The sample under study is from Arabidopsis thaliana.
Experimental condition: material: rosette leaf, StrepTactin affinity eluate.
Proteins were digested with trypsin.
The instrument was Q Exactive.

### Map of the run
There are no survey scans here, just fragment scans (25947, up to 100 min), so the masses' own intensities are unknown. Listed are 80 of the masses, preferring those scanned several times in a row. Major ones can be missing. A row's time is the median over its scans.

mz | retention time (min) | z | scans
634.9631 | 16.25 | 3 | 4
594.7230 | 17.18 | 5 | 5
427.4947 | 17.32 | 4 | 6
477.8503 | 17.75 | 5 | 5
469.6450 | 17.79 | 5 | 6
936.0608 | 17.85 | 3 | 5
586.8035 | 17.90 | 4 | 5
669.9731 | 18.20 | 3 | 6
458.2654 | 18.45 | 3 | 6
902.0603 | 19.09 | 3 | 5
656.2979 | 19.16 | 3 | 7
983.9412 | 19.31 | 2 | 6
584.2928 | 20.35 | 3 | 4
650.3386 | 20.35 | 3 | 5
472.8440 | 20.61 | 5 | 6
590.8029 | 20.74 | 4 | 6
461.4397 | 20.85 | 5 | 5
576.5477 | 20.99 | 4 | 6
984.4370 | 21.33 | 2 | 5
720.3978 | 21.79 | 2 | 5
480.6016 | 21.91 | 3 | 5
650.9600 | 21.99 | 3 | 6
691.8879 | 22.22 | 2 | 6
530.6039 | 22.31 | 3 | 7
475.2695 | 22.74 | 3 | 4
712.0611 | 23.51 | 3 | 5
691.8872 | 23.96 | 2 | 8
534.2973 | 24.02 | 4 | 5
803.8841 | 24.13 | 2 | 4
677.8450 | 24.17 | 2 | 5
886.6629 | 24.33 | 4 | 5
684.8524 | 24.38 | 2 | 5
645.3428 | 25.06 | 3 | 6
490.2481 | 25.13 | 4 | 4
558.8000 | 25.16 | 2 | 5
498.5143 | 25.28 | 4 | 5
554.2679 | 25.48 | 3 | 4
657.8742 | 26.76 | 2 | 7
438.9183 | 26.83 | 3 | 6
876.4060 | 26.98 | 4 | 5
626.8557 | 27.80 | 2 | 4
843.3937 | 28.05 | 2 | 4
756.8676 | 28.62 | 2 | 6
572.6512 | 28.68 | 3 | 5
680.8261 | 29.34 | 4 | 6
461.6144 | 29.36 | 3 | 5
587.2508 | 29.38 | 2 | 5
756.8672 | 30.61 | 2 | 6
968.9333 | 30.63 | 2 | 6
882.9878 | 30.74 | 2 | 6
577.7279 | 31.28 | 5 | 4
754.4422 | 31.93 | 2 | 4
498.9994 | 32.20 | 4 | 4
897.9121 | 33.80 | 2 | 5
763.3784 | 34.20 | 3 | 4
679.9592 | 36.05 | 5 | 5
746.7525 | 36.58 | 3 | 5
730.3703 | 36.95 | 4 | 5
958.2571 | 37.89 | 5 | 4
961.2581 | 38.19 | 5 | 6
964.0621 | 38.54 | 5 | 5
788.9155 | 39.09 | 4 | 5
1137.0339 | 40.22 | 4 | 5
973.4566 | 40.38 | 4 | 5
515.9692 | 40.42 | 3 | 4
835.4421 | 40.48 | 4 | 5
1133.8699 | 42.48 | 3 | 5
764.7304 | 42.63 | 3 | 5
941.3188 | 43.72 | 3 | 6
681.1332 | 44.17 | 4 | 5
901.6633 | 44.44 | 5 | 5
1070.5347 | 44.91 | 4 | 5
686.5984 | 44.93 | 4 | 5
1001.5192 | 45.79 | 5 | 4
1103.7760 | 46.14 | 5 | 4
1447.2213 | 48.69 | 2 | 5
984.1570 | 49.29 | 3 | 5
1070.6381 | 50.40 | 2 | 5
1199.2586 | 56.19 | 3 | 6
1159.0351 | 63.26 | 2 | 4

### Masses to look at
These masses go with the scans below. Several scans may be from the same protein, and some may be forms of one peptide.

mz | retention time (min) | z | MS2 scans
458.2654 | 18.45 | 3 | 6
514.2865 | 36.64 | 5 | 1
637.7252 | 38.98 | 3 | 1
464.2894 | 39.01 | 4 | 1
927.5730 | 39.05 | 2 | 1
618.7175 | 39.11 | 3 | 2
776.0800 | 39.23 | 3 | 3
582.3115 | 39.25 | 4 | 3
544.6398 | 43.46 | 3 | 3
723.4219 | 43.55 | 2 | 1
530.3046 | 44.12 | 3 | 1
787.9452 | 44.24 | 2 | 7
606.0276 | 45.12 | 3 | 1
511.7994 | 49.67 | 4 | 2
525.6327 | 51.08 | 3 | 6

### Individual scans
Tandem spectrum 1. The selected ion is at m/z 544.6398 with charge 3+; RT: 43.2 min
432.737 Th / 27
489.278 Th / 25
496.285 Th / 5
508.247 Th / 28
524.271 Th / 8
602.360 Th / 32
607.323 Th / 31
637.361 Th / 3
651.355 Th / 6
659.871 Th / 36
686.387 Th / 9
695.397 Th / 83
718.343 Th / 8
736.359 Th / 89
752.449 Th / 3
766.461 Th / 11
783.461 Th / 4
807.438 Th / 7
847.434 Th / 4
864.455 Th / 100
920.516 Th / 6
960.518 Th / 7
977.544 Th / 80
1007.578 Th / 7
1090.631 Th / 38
Ranking:
#1 EIADILLKEVFE[Carbamidomethyl]R (prob. 0.70)
Source protein: Chaperone protein ClpC1, chloroplastic (CLPC1, Q9FI56), if the peptide is right
Peak labels: 432.74 = y6^2+, 489.28 = y7^2+, 508.25 = y3, 524.27 = b5-H2O, 602.36 = y9^2+, 607.32 = y4, 637.36 = b6-H2O, 651.36 = y10-NH3^2+, 659.87 = y10^2+, 686.39 = y11-H2O^2+, 695.40 = y11^2+, 718.34 = y5-H2O, 736.36 = y5, 847.43 = y6-NH3, 864.46 = y6, 960.52 = y7-NH3, 977.54 = y7, 1007.58 = b9-H2O, 1090.63 = y8

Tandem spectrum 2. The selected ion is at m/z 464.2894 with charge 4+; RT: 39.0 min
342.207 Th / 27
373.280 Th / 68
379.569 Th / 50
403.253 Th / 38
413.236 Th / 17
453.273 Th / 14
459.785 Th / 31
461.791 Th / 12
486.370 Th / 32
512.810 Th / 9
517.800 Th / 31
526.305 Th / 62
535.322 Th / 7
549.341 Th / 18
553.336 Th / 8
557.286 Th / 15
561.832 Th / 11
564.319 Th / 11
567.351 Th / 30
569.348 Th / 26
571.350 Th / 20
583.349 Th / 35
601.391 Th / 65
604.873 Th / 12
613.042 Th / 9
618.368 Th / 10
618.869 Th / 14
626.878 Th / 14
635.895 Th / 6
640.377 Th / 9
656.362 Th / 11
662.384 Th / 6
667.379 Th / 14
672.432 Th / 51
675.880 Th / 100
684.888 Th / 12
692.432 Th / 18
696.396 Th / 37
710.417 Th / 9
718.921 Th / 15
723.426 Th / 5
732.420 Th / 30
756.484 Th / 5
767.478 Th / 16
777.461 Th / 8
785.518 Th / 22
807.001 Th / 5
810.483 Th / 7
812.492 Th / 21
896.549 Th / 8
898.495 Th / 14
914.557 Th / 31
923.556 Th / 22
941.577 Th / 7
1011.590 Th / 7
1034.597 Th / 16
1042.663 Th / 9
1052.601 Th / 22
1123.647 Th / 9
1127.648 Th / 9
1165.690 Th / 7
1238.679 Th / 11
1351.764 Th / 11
Ranking:
#1 QLTKLEVKEIADILLK (prob. 0.99)
Source protein: Chaperone protein ClpC1, chloroplastic (CLPC1, Q9FI56)
Peak labels: 342.21 = internal LEV, 373.28 = y3, 453.27 = b4-H2O, 459.79 = precursor-H2O^4+, 461.79 = b8-H2O^2+, 486.37 = y4, 526.31 = b9-H2O^2+, 535.32 = b9^2+, 567.35 = b5-NH3, 583.35 = b10-NH3^2+, 601.39 = y5, 618.37 = b11-H2O^2+, 618.87 = b11-NH3^2+, 626.88 = y11-H2O^2+, 635.90 = y11^2+, 672.43 = y6, 675.88 = b12-H2O^2+, 684.89 = b12^2+, 692.43 = y12^2+, 696.40 = b6-NH3, 732.42 = b13-H2O^2+, 756.48 = y13^2+, 785.52 = y7, 807.00 = y14^2+, 812.49 = b7, 896.55 = y8-H2O, 914.56 = y8, 923.56 = b8-NH3, 1042.66 = y9, 1052.60 = b9-NH3, 1165.69 = b10-NH3, 1351.76 = b12-NH3

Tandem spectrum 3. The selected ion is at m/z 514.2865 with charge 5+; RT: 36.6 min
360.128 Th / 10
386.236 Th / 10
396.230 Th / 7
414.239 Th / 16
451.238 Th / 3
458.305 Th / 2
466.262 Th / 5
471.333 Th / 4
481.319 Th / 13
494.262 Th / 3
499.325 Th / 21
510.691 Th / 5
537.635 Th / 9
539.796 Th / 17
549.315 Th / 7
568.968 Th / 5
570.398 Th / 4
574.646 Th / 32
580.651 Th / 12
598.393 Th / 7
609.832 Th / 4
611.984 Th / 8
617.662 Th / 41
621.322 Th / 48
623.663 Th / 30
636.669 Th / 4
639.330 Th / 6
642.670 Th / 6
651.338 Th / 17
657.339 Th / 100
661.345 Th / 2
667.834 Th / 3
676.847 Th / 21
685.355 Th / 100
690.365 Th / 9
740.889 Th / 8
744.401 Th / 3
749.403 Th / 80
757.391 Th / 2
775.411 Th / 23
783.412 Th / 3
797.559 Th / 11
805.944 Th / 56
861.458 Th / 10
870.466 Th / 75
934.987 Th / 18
Ranking:
#1 [Carbamidomethyl]-IKSLVTEELKQYFRPEFLNR (prob. 0.40)
#2 IK[Carbamidomethyl]SLVTEELKQYFRPEFLNR (prob. 0.30)
Source protein: Chaperone protein ClpC1, chloroplastic (CLPC1, Q9FI56) (or a close relative), if the peptide is right
Peak labels for the leading candidate: 386.24 = b3, 466.26 = y7^2+, 471.33 = a4, 481.32 = b4-H2O, 499.33 = b4, 537.64 = y12^3+, 539.80 = y8^2+, 549.32 = y4, 570.40 = a5, 580.65 = y13^3+, 598.39 = b5, 621.32 = y9^2+, 623.66 = y14^3+, 657.34 = y15^3+, 676.85 = y10-NH3^2+, 685.36 = y10^2+, 690.37 = y16^3+, 740.89 = y11-NH3^2+, 749.40 = y11^2+, 775.41 = y6, 805.94 = y12^2+, 861.46 = y13-H2O^2+, 870.47 = y13^2+, 934.99 = y14^2+

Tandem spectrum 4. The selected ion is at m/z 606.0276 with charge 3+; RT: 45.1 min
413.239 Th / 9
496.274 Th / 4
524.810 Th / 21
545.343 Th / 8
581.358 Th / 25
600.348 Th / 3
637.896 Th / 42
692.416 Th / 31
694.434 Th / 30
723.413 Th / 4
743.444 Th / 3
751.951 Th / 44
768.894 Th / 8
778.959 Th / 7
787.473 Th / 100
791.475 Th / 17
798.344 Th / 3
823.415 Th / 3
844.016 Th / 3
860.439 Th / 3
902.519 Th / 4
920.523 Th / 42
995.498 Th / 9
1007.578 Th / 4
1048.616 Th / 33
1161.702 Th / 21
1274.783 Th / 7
Ranking:
#1 EIADILLKEVFERLK (prob. 0.99)
Source protein: Chaperone protein ClpC1, chloroplastic (CLPC1, Q9FI56)
Peak labels: 413.24 = internal IADI, 524.81 = y8^2+, 545.34 = y4, 581.36 = y9^2+, 600.35 = precursor-NH3^3+, 637.90 = y10^2+, 692.42 = y5, 694.43 = y11^2+, 743.44 = y12-NH3^2+, 751.95 = y12^2+, 778.96 = y13-NH3^2+, 787.47 = y13^2+, 791.48 = y6, 844.02 = y14^2+, 902.52 = y7-H2O, 920.52 = y7, 1007.58 = b9-H2O, 1048.62 = y8, 1161.70 = y9, 1274.78 = y10

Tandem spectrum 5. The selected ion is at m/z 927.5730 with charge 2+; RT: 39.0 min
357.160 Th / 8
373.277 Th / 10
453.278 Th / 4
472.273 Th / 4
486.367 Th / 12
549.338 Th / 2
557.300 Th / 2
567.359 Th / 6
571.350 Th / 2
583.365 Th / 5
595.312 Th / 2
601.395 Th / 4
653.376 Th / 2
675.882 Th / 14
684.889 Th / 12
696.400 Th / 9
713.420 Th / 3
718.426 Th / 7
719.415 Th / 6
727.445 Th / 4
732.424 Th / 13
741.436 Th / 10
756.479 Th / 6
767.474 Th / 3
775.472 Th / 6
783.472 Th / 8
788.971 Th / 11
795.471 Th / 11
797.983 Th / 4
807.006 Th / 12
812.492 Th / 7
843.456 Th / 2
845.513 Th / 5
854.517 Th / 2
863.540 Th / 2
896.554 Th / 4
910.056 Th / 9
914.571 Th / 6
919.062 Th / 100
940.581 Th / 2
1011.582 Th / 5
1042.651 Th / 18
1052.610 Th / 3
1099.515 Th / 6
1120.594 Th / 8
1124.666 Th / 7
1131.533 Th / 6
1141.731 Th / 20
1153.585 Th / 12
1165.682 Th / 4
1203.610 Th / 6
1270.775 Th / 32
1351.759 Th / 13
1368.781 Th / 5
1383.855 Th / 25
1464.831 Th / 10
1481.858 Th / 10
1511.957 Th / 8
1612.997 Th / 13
The same neutral mass as scan 2, in a different charge state and at about the same time. Shared peaks include that scan's b12^2+, y3, y4, y5, y8, y9, y13^2+ and y14^2+.
Ranking:
#1 QLTKLEVKEIADILLK (prob. 0.99)
Source protein: Chaperone protein ClpC1, chloroplastic (CLPC1, Q9FI56)
Peak labels: 373.28 = y3, 453.28 = b4-H2O, 486.37 = y4, 567.36 = b5-NH3, 601.40 = y5, 675.88 = b12-H2O^2+, 684.89 = b12^2+, 696.40 = b6-NH3, 713.42 = b6, 732.42 = b13-H2O^2+, 741.44 = b13^2+, 756.48 = y13^2+, 788.97 = b14-H2O^2+, 795.47 = b7-NH3, 797.98 = b14^2+, 807.01 = y14^2+, 812.49 = b7, 845.51 = b15-H2O^2+, 854.52 = b15^2+, 863.54 = y15^2+, 896.55 = y8-H2O, 914.57 = y8, 919.06 = precursor-NH3^2+, 940.58 = b8, 1042.65 = y9, 1052.61 = b9-NH3, 1141.73 = y10, 1165.68 = b10-NH3, 1270.78 = y11, 1351.76 = b12-NH3, 1368.78 = b12, 1383.86 = y12, 1464.83 = b13-NH3, 1481.86 = b13, 1511.96 = y13, 1613.00 = y14

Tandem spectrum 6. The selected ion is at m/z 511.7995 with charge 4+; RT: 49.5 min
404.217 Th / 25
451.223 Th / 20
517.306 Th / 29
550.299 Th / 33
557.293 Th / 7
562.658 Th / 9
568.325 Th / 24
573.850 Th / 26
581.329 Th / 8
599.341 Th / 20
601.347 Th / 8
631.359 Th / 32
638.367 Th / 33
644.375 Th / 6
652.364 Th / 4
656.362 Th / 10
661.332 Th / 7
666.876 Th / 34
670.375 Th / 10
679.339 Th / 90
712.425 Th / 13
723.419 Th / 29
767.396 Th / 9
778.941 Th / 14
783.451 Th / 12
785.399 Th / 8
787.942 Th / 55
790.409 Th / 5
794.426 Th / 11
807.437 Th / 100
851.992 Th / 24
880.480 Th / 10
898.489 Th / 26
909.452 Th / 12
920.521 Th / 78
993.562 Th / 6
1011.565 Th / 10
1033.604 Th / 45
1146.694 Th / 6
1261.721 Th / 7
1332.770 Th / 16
Ranking:
#1 LEVKEIADILLKEVFER (prob. 0.99)
Source protein: Chaperone protein ClpC1, chloroplastic (CLPC1, Q9FI56)
Peak labels: 404.22 = y6^2+, 451.22 = y3, 517.31 = y8^2+, 550.30 = y4, 568.33 = y14^3+, 573.85 = y9^2+, 581.33 = b5-H2O, 599.34 = b5, 601.35 = y15^3+, 631.36 = y10^2+, 644.38 = y16^3+, 661.33 = y5-H2O, 666.88 = y11^2+, 679.34 = y5, 712.43 = b6, 723.42 = y12^2+, 778.94 = y13-H2O^2+, 783.45 = b7, 787.94 = y13^2+, 790.41 = y6-NH3, 807.44 = y6, 851.99 = y14^2+, 880.48 = b8-H2O, 898.49 = b8, 920.52 = y7, 993.56 = b9-H2O, 1011.57 = b9, 1033.60 = y8, 1146.69 = y9, 1261.72 = y10, 1332.77 = y11

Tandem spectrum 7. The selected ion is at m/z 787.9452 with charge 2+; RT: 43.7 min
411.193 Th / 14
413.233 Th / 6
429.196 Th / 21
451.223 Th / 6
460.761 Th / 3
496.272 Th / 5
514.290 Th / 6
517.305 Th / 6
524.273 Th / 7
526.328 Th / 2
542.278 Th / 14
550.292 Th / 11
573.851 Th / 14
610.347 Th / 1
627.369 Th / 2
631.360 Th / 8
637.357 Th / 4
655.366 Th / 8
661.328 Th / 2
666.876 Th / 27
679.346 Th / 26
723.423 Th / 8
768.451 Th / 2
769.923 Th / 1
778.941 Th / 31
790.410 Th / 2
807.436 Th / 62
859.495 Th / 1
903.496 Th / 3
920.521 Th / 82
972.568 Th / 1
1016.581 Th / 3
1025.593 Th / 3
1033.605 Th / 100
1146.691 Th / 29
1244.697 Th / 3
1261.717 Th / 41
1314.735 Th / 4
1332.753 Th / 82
Compared with scan 4, the neutral mass is about 241.19 Da lighter. Moved by the same mass: scan 4's y5 to 451.22 (y3 here), y6 to 550.29 (y4 here), y7 to 679.35 (y5 here), y8 to 807.44 (y6 here), y9 to 920.52 (y7 here).
Ranking:
#1 EIADILLKEVFER (prob. 0.99)
Source protein: Chaperone protein ClpC1, chloroplastic (CLPC1, Q9FI56)
Peak labels: 411.19 = b4-H2O, 429.20 = b4, 451.22 = y3, 460.76 = y7^2+, 514.29 = a5, 517.31 = y8^2+, 524.27 = b5-H2O, 542.28 = b5, 550.29 = y4, 573.85 = y9^2+, 627.37 = b11-H2O^2+, 631.36 = y10^2+, 637.36 = b6-H2O, 655.37 = b6, 661.33 = y5-H2O, 666.88 = y11^2+, 679.35 = y5, 723.42 = y12^2+, 768.45 = b7, 778.94 = precursor-H2O^2+, 790.41 = y6-NH3, 807.44 = y6, 903.50 = y7-NH3, 920.52 = y7, 1016.58 = y8-NH3, 1025.59 = b9, 1033.61 = y8, 1146.69 = y9, 1244.70 = y10-NH3, 1261.72 = y10, 1314.74 = y11-H2O, 1332.75 = y11

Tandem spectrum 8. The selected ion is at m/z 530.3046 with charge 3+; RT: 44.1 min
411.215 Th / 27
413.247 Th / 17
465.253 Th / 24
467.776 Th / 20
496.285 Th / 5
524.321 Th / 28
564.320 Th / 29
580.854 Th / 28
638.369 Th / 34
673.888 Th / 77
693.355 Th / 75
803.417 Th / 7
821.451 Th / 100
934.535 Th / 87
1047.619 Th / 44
Compared with scan 7, this peptide measures about 14.02 Da heavier. Moved by the same mass, divided by the ion's charge: that scan's y4 to 564.32, y5 to 693.36, y6 to 821.45, y7 to 934.54, y7^2+ to 467.78.
Ranking:
#1 EIADILLKEVFE[Methyl]R (prob. 0.70)
#2 EIADILLKEVFER[Methyl] (prob. 0.15)
Source protein: Chaperone protein ClpC1, chloroplastic (CLPC1, Q9FI56)
Peak labels for the leading candidate: 467.78 = y7^2+, 564.32 = y4, 580.85 = y9^2+, 638.37 = y10^2+, 673.89 = y11^2+, 693.36 = y5, 821.45 = y6, 934.54 = y7, 1047.62 = y8

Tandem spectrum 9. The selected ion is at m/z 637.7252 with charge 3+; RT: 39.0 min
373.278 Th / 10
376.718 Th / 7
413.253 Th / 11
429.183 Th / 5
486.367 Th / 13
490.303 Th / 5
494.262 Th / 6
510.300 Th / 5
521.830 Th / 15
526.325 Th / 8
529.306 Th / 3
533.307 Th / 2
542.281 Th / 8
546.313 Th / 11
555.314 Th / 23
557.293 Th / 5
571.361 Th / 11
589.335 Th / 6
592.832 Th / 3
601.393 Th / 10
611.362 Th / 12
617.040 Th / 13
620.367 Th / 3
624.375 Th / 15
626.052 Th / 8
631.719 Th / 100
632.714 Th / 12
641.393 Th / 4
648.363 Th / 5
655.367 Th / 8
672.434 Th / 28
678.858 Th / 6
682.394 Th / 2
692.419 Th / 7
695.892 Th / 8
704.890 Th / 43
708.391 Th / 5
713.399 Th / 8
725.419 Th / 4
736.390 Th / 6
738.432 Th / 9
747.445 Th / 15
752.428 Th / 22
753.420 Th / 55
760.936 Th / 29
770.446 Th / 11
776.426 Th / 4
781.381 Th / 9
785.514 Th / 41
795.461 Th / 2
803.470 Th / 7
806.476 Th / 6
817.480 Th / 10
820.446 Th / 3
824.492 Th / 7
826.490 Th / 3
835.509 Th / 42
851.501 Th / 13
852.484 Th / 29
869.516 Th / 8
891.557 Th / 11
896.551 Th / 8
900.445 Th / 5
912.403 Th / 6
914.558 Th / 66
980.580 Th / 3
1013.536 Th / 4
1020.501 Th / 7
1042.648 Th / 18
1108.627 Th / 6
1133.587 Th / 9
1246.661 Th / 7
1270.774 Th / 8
Compared with scan 5, the neutral mass is about 57.02 Da heavier. Shared peaks include scan 5's y3, y4, y5, y8, y9 and y11. Shifted by that mass, divided by the ion's charge: that scan's b6 to 770.45, b7 to 869.52, b12^2+ to 713.40, b14^2+ to 826.49, y14^2+ to 835.51.
Ranking:
#1 QLTK[Carbamidomethyl]LEVKEIADILLK (prob. 0.75)
Source protein: Chaperone protein ClpC1, chloroplastic (CLPC1, Q9FI56), if the peptide is right
Peak labels: 373.28 = y3, 376.72 = b6-H2O^2+, 486.37 = y4, 490.30 = b8-H2O^2+, 510.30 = b4-H2O, 521.83 = y9^2+, 555.31 = b9-NH3^2+, 571.36 = y10^2+, 601.39 = y5, 611.36 = b10-H2O^2+, 620.37 = b10^2+, 624.38 = b5-NH3, 631.72 = precursor-H2O^3+, 641.39 = b5, 672.43 = y6, 692.42 = y12^2+, 704.89 = b12-NH3^2+, 713.40 = b12^2+, 752.43 = b6-H2O, 753.42 = b6-NH3, 760.94 = b13-H2O^2+, 770.45 = b6, 785.51 = y7, 817.48 = b14-H2O^2+, 826.49 = b14^2+, 835.51 = y14^2+, 851.50 = b7-H2O, 852.48 = b7-NH3, 869.52 = b7, 896.55 = y8-H2O, 914.56 = y8, 980.58 = b8-NH3, 1042.65 = y9, 1108.63 = b9-H2O, 1270.77 = y11

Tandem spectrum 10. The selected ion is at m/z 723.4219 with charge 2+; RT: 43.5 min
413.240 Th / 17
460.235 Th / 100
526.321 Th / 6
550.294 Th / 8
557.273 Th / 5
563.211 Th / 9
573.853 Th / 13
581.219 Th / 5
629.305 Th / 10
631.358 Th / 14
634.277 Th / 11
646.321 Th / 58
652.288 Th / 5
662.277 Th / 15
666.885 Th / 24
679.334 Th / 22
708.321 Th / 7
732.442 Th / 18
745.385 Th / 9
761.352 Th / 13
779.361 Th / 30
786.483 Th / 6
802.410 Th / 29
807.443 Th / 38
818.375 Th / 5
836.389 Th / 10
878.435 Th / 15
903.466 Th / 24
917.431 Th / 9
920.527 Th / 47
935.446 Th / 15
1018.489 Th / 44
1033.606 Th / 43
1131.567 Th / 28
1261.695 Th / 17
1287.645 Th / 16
Compared with scan 7, the neutral mass is about 129.05 Da lighter. The peaks in common include scan 7's y5, y6, y7, y8, y9^2+, y10, y10^2+ and y11^2+. Moved by the same mass: that scan's b5 to 413.24 (b4 here), b6 to 526.32 (b5 here).
Ranking:
#1 IADILLKEVFER (prob. 0.99)
Source protein: Chaperone protein ClpC1, chloroplastic (CLPC1, Q9FI56)
Peak labels: 413.24 = b4, 526.32 = b5, 550.29 = y4, 573.85 = y9^2+, 631.36 = y10^2+, 666.89 = y11^2+, 679.33 = y5, 807.44 = y6, 920.53 = y7, 1033.61 = y8, 1261.70 = y10

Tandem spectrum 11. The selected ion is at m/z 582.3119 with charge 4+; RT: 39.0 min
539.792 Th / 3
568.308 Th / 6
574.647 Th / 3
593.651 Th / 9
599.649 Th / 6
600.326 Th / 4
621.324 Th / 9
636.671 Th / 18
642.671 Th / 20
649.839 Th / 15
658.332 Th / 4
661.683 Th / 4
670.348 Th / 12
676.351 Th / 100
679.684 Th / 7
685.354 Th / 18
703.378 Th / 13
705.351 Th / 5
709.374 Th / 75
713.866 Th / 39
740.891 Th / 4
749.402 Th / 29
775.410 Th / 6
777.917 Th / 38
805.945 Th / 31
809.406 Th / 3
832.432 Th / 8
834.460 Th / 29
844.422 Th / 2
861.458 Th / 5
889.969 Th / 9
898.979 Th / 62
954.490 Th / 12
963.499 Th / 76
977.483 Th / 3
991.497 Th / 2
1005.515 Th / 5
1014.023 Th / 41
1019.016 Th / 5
Ranking:
#1 SLVTEELKQYFRPE[Carbamidomethyl]FLNR (prob. 0.35)
#2 SLVTEELK[Carbamidomethyl]QYFRPEFLNR (prob. 0.15)
#3 SLVTEE[Carbamidomethyl]LKQYFRPEFLNR (prob. 0.15)
Source protein: Chaperone protein ClpC1, chloroplastic (CLPC1, Q9FI56) (or a close relative), if the peptide is right
Peak labels for the leading candidate: 568.31 = y8^2+, 599.65 = y13^3+, 642.67 = y14^3+, 649.84 = y9^2+, 676.35 = y15^3+, 705.35 = y10-NH3^2+, 709.37 = y16^3+, 713.87 = y10^2+, 777.92 = y11^2+, 832.43 = y6, 834.46 = y12^2+, 889.97 = y13-H2O^2+, 898.98 = y13^2+, 954.49 = b15-NH3^2+, 963.50 = y14^2+, 1005.52 = y15-NH3^2+, 1014.02 = y15^2+

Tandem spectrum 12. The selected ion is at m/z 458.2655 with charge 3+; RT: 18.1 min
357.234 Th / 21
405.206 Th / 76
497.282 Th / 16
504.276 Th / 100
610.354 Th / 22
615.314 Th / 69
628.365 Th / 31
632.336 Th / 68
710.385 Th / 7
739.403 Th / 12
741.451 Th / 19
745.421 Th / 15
Ranking:
#1 KKEIELQVTER (prob. 0.90)
Source protein: Chaperone protein ClpC1, chloroplastic (CLPC1, Q9FI56)
Peak labels: 405.21 = y3, 504.28 = y4, 610.35 = b5-H2O, 615.31 = y5-NH3, 628.37 = b5, 632.34 = y5, 741.45 = b6, 745.42 = y6

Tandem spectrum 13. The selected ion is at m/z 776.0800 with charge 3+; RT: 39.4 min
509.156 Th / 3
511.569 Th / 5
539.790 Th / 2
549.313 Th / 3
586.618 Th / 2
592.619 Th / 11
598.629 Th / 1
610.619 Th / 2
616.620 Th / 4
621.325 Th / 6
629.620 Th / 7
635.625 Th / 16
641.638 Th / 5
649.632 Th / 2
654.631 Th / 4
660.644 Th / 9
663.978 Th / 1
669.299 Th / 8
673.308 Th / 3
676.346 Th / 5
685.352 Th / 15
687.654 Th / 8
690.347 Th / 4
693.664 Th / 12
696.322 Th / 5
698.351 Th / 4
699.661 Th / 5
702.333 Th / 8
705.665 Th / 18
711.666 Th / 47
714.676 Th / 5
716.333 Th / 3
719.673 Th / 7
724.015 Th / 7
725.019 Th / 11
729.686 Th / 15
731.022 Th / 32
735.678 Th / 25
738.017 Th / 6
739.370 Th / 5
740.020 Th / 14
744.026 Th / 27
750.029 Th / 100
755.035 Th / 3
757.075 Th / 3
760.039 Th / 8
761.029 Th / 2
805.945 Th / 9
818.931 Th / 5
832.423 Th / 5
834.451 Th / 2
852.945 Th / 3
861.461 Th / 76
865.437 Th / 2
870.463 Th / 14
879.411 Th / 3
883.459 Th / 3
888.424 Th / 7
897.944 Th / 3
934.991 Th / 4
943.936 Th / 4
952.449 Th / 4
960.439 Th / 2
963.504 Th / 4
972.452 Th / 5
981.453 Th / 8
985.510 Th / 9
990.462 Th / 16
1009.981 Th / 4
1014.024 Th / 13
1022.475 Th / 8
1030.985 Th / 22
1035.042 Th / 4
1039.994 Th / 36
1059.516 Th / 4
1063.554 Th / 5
Ranking:
#1 SLVTE[Carbamidomethyl]ELKQYFRPEFLNR (prob. 0.60)
#2 [Carbamidomethyl]-SLVTEELKQYFRPEFLNR (prob. 0.10)
Source protein: Chaperone protein ClpC1, chloroplastic (CLPC1, Q9FI56) (or a close relative), if the peptide is right
Peak labels for the leading candidate: 539.79 = y8^2+, 549.31 = y4, 621.33 = y9^2+, 676.35 = y10-H2O^2+, 685.35 = y10^2+, 698.35 = b11^2+, 716.33 = b6, 805.95 = y12^2+, 861.46 = y13-H2O^2+, 870.46 = y13^2+, 963.50 = y14^2+, 1014.02 = y15^2+, 1063.55 = y16^2+

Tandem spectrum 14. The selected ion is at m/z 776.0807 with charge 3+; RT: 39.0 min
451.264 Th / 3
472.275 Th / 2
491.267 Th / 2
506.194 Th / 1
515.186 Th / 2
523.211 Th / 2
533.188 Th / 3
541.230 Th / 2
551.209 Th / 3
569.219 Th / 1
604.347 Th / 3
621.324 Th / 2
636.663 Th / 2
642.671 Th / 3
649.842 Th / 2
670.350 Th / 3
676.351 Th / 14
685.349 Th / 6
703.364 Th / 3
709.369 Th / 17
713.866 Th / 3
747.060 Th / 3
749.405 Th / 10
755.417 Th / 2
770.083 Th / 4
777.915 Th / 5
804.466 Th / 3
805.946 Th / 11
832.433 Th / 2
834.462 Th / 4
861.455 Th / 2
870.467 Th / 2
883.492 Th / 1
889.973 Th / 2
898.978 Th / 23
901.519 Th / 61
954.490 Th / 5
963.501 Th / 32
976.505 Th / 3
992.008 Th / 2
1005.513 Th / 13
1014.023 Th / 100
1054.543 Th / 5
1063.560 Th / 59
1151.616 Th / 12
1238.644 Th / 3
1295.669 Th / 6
Ranking:
#1 SLVTEELKQYFRPE[Carbamidomethyl]FLNR (prob. 0.60)
Source protein: Chaperone protein ClpC1, chloroplastic (CLPC1, Q9FI56) (or a close relative), if the peptide is right
Peak labels: 649.84 = y9^2+, 676.35 = y15^3+, 713.87 = y10^2+, 770.08 = precursor-H2O^3+, 777.92 = y11^2+, 832.43 = y6, 834.46 = y12^2+, 889.97 = y13-H2O^2+, 898.98 = y13^2+, 954.49 = b15-NH3^2+, 963.50 = y14^2+, 1005.51 = y15-NH3^2+, 1014.02 = y15^2+, 1054.54 = y16-H2O^2+, 1063.56 = y16^2+

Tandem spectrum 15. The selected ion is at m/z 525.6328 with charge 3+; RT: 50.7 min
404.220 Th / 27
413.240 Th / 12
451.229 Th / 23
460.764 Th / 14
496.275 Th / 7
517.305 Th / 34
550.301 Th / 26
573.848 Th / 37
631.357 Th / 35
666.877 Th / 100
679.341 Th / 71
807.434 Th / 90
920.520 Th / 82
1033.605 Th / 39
Same neutral mass as scan 7, at another charge, but 7 min later. The peaks in common include scan 7's y6, y7, y7^2+, y8, y8^2+, y9^2+, y10^2+ and y11^2+.
Ranking:
#1 EIADILLKEVFER (prob. 0.99)
Source protein: Chaperone protein ClpC1, chloroplastic (CLPC1, Q9FI56)
Peak labels: 404.22 = y6^2+, 413.24 = internal IADI, 451.23 = y3, 460.76 = y7^2+, 517.31 = y8^2+, 550.30 = y4, 573.85 = y9^2+, 631.36 = y10^2+, 666.88 = y11^2+, 679.34 = y5, 807.43 = y6, 920.52 = y7, 1033.61 = y8

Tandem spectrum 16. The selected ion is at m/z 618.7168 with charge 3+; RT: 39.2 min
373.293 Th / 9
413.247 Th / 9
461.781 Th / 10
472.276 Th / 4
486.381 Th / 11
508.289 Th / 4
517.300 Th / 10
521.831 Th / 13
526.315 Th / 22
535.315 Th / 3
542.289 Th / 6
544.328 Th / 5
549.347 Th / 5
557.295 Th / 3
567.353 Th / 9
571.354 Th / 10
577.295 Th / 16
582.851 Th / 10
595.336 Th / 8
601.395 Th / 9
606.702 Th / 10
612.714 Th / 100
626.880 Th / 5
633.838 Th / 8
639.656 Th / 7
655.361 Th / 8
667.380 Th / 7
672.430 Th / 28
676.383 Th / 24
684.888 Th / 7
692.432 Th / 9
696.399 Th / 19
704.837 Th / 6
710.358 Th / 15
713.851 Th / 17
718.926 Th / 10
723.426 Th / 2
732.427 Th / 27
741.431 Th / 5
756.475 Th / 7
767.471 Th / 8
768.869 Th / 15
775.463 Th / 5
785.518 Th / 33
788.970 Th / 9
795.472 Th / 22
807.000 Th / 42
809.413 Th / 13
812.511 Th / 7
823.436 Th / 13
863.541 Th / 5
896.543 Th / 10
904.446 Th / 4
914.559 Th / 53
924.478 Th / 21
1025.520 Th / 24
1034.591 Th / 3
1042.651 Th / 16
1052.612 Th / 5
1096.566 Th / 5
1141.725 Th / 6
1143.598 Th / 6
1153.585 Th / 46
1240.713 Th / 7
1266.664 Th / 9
The same neutral mass as scan 2, in a different charge state and at about the same time. Recurring here: that scan's y5, y6, y7, y8, y9, y12^2+, y13^2+ and y14^2+.
Ranking:
#1 QLTKLEVKEIADILLK (prob. 0.99)
Source protein: Chaperone protein ClpC1, chloroplastic (CLPC1, Q9FI56)
Peak labels: 461.78 = b8-H2O^2+, 472.28 = internal TKLE, 521.83 = y9^2+, 526.32 = b9-H2O^2+, 535.32 = b9^2+, 567.35 = b5-NH3, 571.35 = y10^2+, 582.85 = b10-H2O^2+, 601.40 = y5, 612.71 = precursor-H2O^3+, 626.88 = y11-H2O^2+, 672.43 = y6, 676.38 = b12-NH3^2+, 684.89 = b12^2+, 692.43 = y12^2+, 696.40 = b6-NH3, 732.43 = b13-H2O^2+, 741.43 = b13^2+, 756.48 = y13^2+, 785.52 = y7, 788.97 = b14-H2O^2+, 795.47 = b7-NH3, 807.00 = y14^2+, 863.54 = y15^2+, 896.54 = y8-H2O, 914.56 = y8, 1042.65 = y9, 1052.61 = b9-NH3, 1141.73 = y10
Probable co-eluting peptide: GELQC[Carbamidomethyl]IGATTLDEYRK (3+), giving 823.44 = y6, 924.48 = y7, 1096.57 = y9, 1153.59 = y10, 1266.66 = y11

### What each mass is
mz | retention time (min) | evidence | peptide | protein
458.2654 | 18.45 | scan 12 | KKEIELQVTER | CLPC1
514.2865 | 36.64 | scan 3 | [Carbamidomethyl]-IKSLVTEELKQYFRPEFLNR (only a guess) | CLPC1 (or a close relative), if the peptide is right
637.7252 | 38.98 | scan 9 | QLTK[Carbamidomethyl]LEVKEIADILLK (uncertain) | CLPC1, if the peptide is right
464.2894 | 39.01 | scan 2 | QLTKLEVKEIADILLK | CLPC1
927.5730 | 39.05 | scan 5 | QLTKLEVKEIADILLK | CLPC1
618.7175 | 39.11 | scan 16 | QLTKLEVKEIADILLK | CLPC1
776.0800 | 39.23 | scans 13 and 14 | SLVTEELKQYFRPE[Carbamidomethyl]FLNR (uncertain) | CLPC1 (or a close relative), if the peptide is right
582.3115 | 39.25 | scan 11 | SLVTEELKQYFRPE[Carbamidomethyl]FLNR (only a guess) | CLPC1 (or a close relative), if the peptide is right
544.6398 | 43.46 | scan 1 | EIADILLKEVFE[Carbamidomethyl]R (uncertain) | CLPC1, if the peptide is right
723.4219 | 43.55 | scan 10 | IADILLKEVFER | CLPC1
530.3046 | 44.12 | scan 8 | EIADILLKEVFE[Methyl]R (site uncertain) | CLPC1
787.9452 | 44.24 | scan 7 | EIADILLKEVFER | CLPC1
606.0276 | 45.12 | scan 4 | EIADILLKEVFERLK | CLPC1
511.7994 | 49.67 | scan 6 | LEVKEIADILLKEVFER | CLPC1
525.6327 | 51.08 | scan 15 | EIADILLKEVFER | CLPC1

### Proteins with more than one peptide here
- Scans 2, 4, 5, 6, 7, 8, 10, 12, 15 and 16: 6 peptides of Chaperone protein ClpC1, chloroplastic (CLPC1, Q9FI56). These scans cover residues 816-849 of its 929 residues. Scans 1, 3, 9, 11, 13 and 14 may belong here too.